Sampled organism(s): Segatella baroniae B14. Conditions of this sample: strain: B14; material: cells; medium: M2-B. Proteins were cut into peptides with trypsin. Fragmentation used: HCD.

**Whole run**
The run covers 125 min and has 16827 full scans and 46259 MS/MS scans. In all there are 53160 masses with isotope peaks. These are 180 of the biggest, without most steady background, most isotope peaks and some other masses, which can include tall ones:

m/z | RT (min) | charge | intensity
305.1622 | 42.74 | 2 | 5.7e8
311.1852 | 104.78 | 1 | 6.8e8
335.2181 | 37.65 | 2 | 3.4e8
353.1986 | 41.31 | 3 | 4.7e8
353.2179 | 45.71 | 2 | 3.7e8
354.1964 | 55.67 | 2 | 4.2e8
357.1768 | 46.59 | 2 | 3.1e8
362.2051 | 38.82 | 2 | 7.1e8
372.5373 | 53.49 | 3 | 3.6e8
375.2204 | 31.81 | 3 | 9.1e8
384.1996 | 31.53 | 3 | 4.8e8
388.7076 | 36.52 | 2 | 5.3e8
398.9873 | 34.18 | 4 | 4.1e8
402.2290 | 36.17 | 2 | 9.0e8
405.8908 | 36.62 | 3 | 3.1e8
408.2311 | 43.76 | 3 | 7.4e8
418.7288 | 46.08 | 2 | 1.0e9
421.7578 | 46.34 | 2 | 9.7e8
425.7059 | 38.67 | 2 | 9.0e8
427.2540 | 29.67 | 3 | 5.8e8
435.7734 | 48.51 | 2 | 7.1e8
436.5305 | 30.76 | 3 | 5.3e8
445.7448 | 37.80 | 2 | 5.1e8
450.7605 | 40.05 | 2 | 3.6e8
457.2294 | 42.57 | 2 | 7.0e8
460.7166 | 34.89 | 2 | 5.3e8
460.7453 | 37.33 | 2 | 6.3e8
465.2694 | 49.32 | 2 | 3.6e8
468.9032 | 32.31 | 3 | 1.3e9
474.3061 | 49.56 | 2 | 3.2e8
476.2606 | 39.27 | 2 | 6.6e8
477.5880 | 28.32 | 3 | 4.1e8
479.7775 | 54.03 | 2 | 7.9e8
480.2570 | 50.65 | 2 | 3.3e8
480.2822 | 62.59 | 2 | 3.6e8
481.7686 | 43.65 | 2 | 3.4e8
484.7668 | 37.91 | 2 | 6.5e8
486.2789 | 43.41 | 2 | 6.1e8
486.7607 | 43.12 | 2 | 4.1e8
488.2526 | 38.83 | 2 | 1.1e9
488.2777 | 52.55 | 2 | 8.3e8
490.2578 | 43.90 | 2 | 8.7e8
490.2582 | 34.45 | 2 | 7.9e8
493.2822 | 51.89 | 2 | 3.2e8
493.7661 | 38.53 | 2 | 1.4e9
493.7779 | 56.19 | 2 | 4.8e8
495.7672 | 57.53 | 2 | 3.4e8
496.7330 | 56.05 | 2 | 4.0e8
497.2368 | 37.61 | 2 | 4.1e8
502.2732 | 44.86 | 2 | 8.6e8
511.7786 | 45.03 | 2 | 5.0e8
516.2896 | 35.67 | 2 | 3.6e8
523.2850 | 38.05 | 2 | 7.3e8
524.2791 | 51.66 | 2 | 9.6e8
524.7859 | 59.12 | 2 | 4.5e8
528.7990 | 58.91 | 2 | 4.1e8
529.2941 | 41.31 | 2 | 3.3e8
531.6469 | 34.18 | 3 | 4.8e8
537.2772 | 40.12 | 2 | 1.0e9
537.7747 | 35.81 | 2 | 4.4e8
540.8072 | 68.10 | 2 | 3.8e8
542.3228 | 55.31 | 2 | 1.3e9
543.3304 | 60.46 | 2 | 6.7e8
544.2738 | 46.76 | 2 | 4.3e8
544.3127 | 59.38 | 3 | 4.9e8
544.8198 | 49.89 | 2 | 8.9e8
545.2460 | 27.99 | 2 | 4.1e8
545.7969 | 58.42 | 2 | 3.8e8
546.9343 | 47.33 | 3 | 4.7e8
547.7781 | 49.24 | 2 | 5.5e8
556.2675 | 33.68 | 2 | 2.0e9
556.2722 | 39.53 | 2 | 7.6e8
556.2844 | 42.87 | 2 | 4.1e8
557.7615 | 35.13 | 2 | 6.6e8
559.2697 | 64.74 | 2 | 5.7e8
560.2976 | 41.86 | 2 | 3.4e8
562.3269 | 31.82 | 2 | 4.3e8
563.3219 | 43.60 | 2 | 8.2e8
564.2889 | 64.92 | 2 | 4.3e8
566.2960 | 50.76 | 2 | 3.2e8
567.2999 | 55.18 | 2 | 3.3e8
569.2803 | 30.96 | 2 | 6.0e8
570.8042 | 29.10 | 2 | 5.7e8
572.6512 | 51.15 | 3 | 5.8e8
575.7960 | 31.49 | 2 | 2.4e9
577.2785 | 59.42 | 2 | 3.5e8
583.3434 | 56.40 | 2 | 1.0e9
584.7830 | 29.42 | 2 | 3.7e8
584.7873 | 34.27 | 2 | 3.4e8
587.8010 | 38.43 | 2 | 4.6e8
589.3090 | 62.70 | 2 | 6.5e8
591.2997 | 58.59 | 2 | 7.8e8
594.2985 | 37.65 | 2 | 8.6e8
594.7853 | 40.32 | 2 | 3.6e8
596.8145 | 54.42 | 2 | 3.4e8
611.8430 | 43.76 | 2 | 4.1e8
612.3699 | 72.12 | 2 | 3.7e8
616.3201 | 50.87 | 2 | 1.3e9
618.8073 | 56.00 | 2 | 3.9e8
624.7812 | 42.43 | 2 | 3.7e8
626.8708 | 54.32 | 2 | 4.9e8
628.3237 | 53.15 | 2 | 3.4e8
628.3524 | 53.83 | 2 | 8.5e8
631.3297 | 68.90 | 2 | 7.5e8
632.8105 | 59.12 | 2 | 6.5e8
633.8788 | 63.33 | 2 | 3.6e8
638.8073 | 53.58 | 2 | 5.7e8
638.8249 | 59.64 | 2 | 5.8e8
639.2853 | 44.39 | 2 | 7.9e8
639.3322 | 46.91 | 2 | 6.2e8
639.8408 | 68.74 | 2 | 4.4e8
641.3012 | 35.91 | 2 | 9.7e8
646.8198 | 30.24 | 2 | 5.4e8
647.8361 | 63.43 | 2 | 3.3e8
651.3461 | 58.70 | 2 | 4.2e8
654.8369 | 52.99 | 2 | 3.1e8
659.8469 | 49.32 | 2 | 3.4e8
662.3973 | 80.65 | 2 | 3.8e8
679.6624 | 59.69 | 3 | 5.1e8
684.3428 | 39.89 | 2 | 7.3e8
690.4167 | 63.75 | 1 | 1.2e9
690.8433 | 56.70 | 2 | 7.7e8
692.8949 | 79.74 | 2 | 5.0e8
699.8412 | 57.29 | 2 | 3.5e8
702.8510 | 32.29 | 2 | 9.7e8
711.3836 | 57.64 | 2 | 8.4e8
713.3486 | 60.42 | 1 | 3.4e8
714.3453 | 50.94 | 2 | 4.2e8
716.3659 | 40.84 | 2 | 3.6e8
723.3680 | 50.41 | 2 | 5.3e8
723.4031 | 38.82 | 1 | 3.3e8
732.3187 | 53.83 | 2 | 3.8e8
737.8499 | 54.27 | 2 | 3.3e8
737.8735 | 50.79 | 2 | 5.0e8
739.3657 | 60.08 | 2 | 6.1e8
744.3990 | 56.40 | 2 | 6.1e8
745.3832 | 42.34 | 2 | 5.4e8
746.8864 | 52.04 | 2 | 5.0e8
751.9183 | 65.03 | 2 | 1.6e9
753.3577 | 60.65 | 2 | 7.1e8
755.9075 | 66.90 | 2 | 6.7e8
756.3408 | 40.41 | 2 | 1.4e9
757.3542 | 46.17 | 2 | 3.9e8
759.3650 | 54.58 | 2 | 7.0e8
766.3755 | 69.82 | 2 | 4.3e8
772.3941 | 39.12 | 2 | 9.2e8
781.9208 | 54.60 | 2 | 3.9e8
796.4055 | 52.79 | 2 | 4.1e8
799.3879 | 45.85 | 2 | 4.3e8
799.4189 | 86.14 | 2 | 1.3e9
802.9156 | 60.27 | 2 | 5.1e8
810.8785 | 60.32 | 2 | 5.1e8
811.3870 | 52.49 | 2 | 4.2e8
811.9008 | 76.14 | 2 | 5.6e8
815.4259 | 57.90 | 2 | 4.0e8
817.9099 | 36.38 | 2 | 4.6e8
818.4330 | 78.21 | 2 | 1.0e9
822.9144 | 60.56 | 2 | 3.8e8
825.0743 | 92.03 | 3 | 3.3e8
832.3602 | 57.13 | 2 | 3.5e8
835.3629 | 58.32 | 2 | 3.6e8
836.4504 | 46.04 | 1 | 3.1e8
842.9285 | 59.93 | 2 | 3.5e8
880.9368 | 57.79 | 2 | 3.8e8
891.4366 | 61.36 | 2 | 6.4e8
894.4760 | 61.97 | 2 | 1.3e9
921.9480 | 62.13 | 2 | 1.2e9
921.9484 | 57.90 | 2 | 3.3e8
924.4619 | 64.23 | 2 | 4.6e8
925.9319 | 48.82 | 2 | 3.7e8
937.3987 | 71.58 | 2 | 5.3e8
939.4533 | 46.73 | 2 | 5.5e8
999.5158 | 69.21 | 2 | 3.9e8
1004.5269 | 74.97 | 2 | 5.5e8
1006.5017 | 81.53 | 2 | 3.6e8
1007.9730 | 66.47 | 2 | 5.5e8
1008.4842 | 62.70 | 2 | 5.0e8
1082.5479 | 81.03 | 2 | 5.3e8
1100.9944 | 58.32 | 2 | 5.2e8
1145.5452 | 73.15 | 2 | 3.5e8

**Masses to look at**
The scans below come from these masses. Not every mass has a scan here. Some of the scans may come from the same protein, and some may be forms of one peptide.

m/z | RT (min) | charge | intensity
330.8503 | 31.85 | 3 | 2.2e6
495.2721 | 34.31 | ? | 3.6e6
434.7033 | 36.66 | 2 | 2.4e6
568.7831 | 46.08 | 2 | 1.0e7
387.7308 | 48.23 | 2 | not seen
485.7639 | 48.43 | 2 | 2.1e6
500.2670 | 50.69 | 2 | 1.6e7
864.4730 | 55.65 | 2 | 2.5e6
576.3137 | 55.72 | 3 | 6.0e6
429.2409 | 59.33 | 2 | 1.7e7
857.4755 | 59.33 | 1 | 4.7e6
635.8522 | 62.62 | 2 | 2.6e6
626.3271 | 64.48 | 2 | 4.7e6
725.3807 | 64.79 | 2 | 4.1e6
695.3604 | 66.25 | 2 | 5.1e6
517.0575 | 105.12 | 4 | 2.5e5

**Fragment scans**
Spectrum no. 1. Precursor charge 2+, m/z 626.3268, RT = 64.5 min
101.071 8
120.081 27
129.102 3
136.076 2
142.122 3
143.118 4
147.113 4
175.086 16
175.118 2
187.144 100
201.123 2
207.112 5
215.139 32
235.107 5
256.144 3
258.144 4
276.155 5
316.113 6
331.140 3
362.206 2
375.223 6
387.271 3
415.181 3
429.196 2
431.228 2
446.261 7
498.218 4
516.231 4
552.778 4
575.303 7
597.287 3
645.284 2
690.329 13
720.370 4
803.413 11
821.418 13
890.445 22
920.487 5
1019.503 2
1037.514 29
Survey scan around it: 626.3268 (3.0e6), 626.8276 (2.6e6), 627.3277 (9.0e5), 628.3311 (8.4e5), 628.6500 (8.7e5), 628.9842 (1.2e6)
Potential peptides:
1. TLFSIDEAVEK - 99%
Peak annotations: 147.113 y1, 276.155 y2, 375.223 y3, 446.261 y4, 575.303 y5, 690.329 y6, 803.413 y7, 890.445 y8, 1037.514 y9, 215.139 b2, 362.206 b3, 129.102 y1-18, 258.144 y2-18, 1019.503 y9-18, 431.228 b4-18, 187.144 a2, 201.123 internal SI, 207.112 internal FS-28, 235.107 internal FS, 316.113 internal DEA, 415.181 internal DEAV, 429.196 internal IDEA, 120.081 immonium F

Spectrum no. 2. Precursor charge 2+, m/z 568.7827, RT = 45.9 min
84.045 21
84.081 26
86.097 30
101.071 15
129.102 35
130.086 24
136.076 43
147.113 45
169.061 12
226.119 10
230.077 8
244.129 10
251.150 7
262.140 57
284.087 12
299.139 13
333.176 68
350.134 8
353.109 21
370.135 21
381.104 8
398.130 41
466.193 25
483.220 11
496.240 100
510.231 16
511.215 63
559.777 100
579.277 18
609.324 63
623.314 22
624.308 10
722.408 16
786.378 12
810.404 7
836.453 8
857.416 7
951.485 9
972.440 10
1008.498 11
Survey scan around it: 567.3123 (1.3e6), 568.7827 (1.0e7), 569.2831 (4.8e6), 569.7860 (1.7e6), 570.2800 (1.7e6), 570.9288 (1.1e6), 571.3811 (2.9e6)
Potential peptides:
1. QGDNLLYADK - 99%
Peak annotations: 147.113 y1, 262.140 y2, 333.176 y3, 496.240 y4, 609.324 y5, 722.408 y6, 836.453 y7, 951.485 y8, 1008.498 y9, 129.102 y1-18, 130.086 y1-17, 244.129 y2-18, 169.061 b2-17, 284.087 b3-17, 398.130 b4-17, 510.231 b5-18, 511.215 b5-17, 623.314 b6-18, 786.378 b7-18, 857.416 b8-18, 972.440 b9-18, 101.071 a1, 559.777 prec-18(2+), 230.077 internal DN, 350.134 internal YAD, 84.045 immonium Q-17, 84.081 immonium K-17, 86.097 immonium L/I, 136.076 immonium Y

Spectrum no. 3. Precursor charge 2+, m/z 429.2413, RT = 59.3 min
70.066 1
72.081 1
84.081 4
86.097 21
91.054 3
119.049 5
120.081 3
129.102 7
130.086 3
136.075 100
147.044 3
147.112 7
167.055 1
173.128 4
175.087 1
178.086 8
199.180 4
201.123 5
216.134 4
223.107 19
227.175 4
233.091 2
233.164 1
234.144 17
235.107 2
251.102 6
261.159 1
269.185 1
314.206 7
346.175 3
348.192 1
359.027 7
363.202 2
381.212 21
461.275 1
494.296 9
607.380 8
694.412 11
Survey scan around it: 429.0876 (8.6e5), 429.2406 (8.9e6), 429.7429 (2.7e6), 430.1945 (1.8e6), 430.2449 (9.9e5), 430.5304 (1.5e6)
Potential peptides:
1. YSLIFSK - 99%
Peak annotations: 147.112 y1, 234.144 y2, 381.212 y3, 494.296 y4, 607.380 y5, 694.412 y6, 251.102 b2, 129.102 y1-18, 130.086 y1-17, 216.134 y2-18, 363.202 y3-18, 233.091 b2-18, 346.175 b3-18, 223.107 a2, 173.128 internal SL-28, 199.180 internal LI-28, 201.123 internal SL, 227.175 internal LI, 233.164 internal IF-28, 235.107 internal FS, 261.159 internal IF, 314.206 internal SLI, 348.192 internal IFS, 461.275 internal SLIF, 84.081 immonium K-17, 86.097 immonium L/I, 120.081 immonium F, 136.075 immonium Y

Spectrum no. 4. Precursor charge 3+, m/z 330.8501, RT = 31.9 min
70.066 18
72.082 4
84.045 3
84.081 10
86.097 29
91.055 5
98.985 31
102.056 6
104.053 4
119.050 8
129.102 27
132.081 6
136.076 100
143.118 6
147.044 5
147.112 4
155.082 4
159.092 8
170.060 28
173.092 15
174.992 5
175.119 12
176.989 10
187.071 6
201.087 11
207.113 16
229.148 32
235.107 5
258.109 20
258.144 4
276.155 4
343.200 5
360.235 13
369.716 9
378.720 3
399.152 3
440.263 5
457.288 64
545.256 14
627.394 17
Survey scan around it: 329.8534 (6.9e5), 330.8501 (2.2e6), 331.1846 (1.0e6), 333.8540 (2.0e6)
Potential peptides:
1. YAEGLPGKR - 99%
Peak annotations: 175.119 y1, 360.235 y3, 457.288 y4, 229.148 y4(2+), 627.394 y6, 378.720 y7(2+), 235.107 b2, 440.263 y4-17, 369.716 y7-18(2+), 207.113 a2, 155.082 internal PG, 173.092 internal AE-28, 187.071 internal EG, 201.087 internal AE, 258.109 internal AEG, 70.066 immonium P, 84.045 immonium E-18, 84.081 immonium K-17, 86.097 immonium L/I, 102.056 immonium E, 136.076 immonium Y

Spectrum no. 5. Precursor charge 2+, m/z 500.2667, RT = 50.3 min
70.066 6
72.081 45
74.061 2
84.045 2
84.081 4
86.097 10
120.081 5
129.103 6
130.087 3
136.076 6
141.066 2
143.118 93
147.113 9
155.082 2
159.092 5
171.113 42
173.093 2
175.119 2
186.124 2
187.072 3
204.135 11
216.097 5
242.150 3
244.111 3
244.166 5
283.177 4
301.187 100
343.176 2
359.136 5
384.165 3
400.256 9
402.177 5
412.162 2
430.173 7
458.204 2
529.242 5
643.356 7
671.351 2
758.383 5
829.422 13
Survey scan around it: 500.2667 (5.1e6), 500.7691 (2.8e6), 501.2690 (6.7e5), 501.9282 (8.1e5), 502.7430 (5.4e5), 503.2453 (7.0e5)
Potential peptides:
1. AVADGWVPGK - 99%
Peak annotations: 147.113 y1, 204.135 y2, 301.187 y3, 400.256 y4, 643.356 y6, 758.383 y7, 829.422 y8, 171.113 b2, 242.150 b3, 129.103 y1-18, 130.087 y1-17, 186.124 y2-18, 283.177 y3-18, 143.118 a2, 155.082 internal PG, 187.072 internal AD, 343.176 internal GWV, 359.136 internal DGW, 430.173 internal ADGW, 458.204 internal DGWV, 70.066 immonium P, 72.081 immonium V, 84.081 immonium K-17, 159.092 immonium W

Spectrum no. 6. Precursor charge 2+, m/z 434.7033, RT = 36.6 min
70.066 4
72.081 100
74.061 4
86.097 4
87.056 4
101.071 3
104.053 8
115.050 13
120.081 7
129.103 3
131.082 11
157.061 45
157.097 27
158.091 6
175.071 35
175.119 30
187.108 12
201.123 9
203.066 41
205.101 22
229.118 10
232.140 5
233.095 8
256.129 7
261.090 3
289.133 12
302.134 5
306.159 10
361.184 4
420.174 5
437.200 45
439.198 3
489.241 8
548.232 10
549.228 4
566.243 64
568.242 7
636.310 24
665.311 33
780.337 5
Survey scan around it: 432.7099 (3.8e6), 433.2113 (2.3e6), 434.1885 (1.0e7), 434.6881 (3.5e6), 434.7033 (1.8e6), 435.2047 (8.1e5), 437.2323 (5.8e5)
Potential peptides:
1. TMFQEGR - 99%
Peak annotations: 175.119 y1, 232.140 y2, 361.184 y3, 489.241 y4, 636.310 y5, 233.095 b2, 158.091 y1-17, 74.061 a1, 205.101 a2, 101.071 immonium Q, 104.053 immonium M, 120.081 immonium F
Probably mixed in: SDVEMMR, 2+, precursor 434.19. Ions: 203.066 b2, 302.134 b3, 306.159 y2, 437.200 y3, 566.243 y4, 665.311 y5, 780.337 y6

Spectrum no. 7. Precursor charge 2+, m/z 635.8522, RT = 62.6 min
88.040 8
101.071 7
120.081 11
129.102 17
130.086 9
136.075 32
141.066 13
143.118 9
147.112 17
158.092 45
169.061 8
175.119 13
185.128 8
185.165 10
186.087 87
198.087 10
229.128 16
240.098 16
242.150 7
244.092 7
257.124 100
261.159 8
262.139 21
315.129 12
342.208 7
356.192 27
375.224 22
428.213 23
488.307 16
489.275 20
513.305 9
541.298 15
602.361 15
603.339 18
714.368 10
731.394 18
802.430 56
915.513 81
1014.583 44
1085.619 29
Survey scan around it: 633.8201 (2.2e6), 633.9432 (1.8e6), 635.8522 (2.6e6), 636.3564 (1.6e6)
Potential peptides:
1. NAAVLAQDLIDK - 99%
Peak annotations: 147.112 y1, 262.139 y2, 375.224 y3, 488.307 y4, 603.339 y5, 731.394 y6, 802.430 y7, 915.513 y8, 1014.583 y9, 1085.619 y10, 186.087 b2, 257.124 b3, 356.192 b4, 129.102 y1-18, 130.086 y1-17, 714.368 y6-17, 169.061 b2-17, 240.098 b3-17, 158.092 a2, 229.128 a3, 185.128 internal LA, 242.150 internal AAV, 244.092 internal QD, 315.129 internal AQD, 428.213 internal LAQD, 88.040 immonium D, 101.071 immonium Q

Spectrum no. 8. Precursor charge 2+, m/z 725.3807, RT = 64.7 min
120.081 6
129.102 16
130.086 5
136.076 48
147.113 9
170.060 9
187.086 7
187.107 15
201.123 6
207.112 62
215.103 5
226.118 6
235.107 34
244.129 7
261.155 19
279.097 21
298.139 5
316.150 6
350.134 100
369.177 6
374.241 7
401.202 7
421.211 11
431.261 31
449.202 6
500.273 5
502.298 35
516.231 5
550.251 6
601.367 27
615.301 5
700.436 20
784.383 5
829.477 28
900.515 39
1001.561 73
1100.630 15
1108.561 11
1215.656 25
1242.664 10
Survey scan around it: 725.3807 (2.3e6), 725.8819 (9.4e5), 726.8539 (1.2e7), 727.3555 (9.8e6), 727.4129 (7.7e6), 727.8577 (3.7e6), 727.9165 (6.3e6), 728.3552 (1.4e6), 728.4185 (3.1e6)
Potential peptides:
1. AYDVTAEVVAGLNK - 99%
Peak annotations: 147.113 y1, 261.155 y2, 374.241 y3, 431.261 y4, 502.298 y5, 601.367 y6, 700.436 y7, 829.477 y8, 900.515 y9, 1001.561 y10, 1100.630 y11, 1215.656 y12, 235.107 b2, 350.134 b3, 449.202 b4, 550.251 b5, 129.102 y1-18, 130.086 y1-17, 244.129 y2-17, 207.112 a2, 421.211 a4, 187.107 internal DV-28, 201.123 internal VT, 215.103 internal DV, 279.097 internal YD, 298.139 internal DVT-18, 316.150 internal DVT, 401.202 internal VTAE, 136.076 immonium Y

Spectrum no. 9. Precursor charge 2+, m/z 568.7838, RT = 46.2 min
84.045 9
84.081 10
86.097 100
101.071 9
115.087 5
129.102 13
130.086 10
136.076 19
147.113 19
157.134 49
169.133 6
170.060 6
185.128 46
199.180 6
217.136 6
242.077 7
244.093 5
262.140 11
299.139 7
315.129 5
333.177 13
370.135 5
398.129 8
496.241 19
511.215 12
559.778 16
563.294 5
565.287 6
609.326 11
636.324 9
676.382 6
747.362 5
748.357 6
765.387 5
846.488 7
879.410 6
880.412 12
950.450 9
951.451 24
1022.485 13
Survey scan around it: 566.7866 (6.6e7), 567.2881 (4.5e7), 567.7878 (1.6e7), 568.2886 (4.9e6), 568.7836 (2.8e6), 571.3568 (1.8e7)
Same precursor as scan 2 and at about the same time. The peaks in common include that scan's y1, y2, y3, y4 and y5.
Potential peptides:
1. QGDNLLYADK - 99%
Peak annotations: 147.113 y1, 262.140 y2, 333.177 y3, 496.241 y4, 609.326 y5, 129.102 y1-18, 130.086 y1-17, 398.129 b4-17, 511.215 b5-17, 101.071 a1, 559.778 prec-18(2+), 84.045 immonium Q-17, 84.081 immonium K-17, 86.097 immonium L/I, 136.076 immonium Y

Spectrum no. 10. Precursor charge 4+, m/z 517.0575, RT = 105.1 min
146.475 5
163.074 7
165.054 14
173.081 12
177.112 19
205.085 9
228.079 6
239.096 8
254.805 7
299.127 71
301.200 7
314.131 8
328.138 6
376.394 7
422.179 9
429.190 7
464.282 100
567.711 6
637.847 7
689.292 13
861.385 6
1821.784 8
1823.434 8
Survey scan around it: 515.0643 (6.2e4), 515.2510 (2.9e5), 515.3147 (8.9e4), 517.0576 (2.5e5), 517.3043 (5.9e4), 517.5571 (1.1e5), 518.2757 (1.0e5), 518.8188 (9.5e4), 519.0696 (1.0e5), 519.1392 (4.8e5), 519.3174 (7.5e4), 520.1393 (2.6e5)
Potential peptides: no reliable match

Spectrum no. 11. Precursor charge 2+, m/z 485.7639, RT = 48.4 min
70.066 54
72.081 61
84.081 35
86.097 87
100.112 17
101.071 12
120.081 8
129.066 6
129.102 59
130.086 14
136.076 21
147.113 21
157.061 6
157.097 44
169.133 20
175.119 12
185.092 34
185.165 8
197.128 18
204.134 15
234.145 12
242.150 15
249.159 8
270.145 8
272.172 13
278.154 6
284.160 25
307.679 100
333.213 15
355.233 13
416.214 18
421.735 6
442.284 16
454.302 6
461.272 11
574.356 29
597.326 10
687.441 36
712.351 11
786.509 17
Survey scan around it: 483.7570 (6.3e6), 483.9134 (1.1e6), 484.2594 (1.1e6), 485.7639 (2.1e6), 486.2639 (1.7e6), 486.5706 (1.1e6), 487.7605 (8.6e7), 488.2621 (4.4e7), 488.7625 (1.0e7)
Potential peptides:
1. GALDWRPR - 98%
Peak annotations: 175.119 y1, 272.172 y2, 307.679 y4(2+), 421.735 y6(2+), 129.066 b2, 242.150 b3, 597.326 y4-17, 712.351 y5-17, 101.071 a2, 70.066 immonium P, 86.097 immonium L/I
Probably mixed in: SPVIIQVSK, 2+, precursor 485.80. Ions: 147.113 y1, 185.092 b2, 234.145 y2, 284.160 b3, 333.213 y3, 461.272 y4, 574.356 y5, 687.441 y6, 786.509 y7

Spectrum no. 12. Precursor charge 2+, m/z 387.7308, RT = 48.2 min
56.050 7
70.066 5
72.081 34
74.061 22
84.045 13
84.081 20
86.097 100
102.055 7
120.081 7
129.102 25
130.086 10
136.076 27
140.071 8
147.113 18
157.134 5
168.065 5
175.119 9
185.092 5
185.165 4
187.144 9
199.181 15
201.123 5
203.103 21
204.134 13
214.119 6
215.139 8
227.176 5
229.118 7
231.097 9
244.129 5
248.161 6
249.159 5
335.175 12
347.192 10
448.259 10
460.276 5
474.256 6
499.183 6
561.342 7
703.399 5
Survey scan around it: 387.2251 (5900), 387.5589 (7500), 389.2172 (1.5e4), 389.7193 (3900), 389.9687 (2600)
Potential peptides:
1. GGVILMGK - 90%
Peak annotations: 147.113 y1, 204.134 y2, 335.175 y3, 448.259 y4, 561.342 y5, 214.119 b3, 129.102 y1-18, 130.086 y1-17, 199.181 internal IL-28, 227.176 internal IL, 72.081 immonium V, 84.081 immonium K-17, 86.097 immonium L/I

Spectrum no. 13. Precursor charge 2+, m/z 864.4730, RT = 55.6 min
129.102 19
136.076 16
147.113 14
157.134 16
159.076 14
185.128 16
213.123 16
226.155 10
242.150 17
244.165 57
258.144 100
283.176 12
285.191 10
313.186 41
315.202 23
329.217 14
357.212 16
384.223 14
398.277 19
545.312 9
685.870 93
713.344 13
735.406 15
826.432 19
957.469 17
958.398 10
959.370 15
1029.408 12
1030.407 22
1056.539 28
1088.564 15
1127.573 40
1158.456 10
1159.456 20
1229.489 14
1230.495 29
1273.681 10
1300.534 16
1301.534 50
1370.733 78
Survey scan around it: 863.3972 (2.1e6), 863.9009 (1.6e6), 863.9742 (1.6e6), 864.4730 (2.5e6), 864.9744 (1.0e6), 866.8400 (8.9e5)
Potential peptides:
1. TGVVPGKDTDVIMVAPK with an M+1 precursor - 99%
Peak annotations: 147.113 y1, 244.165 y2, 315.202 y3, 545.312 y5, 1088.564 y10, 1273.681 y12, 1370.733 y13, 685.870 y13(2+), 735.406 y14(2+), 159.076 b2, 258.144 b3, 357.212 b4, 129.102 y1-18, 226.155 y2-18, 329.217 a4, 283.176 internal PGK

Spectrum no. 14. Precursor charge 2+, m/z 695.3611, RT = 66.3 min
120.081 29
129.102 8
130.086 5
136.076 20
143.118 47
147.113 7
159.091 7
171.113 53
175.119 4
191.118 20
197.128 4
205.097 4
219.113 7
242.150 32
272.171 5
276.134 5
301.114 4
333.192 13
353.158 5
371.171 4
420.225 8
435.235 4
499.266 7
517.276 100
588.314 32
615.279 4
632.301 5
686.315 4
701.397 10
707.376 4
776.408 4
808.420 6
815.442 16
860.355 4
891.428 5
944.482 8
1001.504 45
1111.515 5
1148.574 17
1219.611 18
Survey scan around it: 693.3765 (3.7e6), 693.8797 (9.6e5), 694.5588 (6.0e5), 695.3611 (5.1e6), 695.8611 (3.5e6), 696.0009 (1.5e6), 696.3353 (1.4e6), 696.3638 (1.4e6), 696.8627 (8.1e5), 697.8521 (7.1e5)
Potential peptides:
1. AVAFGENLAPSWK - 99%
Peak annotations: 147.113 y1, 333.192 y2, 420.225 y3, 517.276 y4, 588.314 y5, 701.397 y6, 815.442 y7, 944.482 y8, 1001.504 y9, 1148.574 y10, 1219.611 y11, 171.113 b2, 242.150 b3, 129.102 y1-18, 130.086 y1-17, 499.266 y4-18, 143.118 a2, 191.118 internal AF-28, 205.097 internal FG, 219.113 internal AF, 276.134 internal AFG, 301.114 internal GEN, 353.158 internal PSW-18, 371.171 internal PSW, 120.081 immonium F, 159.091 immonium W

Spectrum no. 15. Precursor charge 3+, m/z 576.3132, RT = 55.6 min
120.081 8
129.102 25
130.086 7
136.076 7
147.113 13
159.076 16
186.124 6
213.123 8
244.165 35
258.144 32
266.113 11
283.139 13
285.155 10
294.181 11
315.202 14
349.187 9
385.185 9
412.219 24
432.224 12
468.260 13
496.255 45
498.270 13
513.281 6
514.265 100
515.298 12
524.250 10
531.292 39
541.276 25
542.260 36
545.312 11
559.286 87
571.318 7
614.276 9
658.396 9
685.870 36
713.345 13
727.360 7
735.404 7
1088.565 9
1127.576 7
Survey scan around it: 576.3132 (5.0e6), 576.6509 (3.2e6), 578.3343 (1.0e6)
Potential peptides:
1. TGVVPGKDTDVIMVAPK - 90%
Peak annotations: 147.113 y1, 244.165 y2, 315.202 y3, 545.312 y5, 658.396 y6, 1088.565 y10, 685.870 y13(2+), 735.404 y14(2+), 159.076 b2, 258.144 b3, 129.102 y1-18, 130.086 y1-17, 614.276 internal PGKDTD

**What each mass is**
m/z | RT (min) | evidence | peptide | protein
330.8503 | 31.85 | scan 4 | YAEGLPGKR | glyA
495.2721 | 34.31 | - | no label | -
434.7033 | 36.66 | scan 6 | TMFQEGR | ilvC
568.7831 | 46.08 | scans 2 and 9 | QGDNLLYADK | Putative lipoprotein (D8DSW6)
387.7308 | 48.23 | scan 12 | GGVILMGK | glyA
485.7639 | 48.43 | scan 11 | GALDWRPR | ilvC
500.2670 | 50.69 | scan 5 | AVADGWVPGK | ilvC
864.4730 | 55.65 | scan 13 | TGVVPGKDTDVIMVAPK with an M+1 precursor | ilvC
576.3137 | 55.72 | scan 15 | TGVVPGKDTDVIMVAPK | ilvC
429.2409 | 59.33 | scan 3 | YSLIFSK | Putative lipoprotein (D8DSW6)
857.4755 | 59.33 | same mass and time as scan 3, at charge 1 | YSLIFSK | Putative lipoprotein (D8DSW6)
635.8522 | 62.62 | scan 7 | NAAVLAQDLIDK | glyA
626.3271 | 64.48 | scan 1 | TLFSIDEAVEK | ilvC
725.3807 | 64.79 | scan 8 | AYDVTAEVVAGLNK | Putative lipoprotein (D8DSW6)
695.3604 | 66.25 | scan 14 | AVAFGENLAPSWK | glyA
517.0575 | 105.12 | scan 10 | no label | -

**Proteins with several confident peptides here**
- Scans 1, 5, 6, 11, 13 and 15: 5 peptides of Ketol-acid reductoisomerase (ilvC, D8DZE6, Segatella baroniae). These scans cover residues 69-89, 132-148, 156-162 and 274-281 of its 346 residues.
- Scans 2, 3, 8 and 9: 3 peptides of Putative lipoprotein (PBR_1047, D8DSW6, Segatella baroniae). These scans cover residues 158-188 of its 196 residues.
- Scans 4, 7, 12 and 14: 4 peptides of Serine hydroxymethyltransferase (glyA, D8DWU2, Segatella baroniae). These scans cover residues 47-55, 229-236, 279-291 and 300-311 of its 426 residues.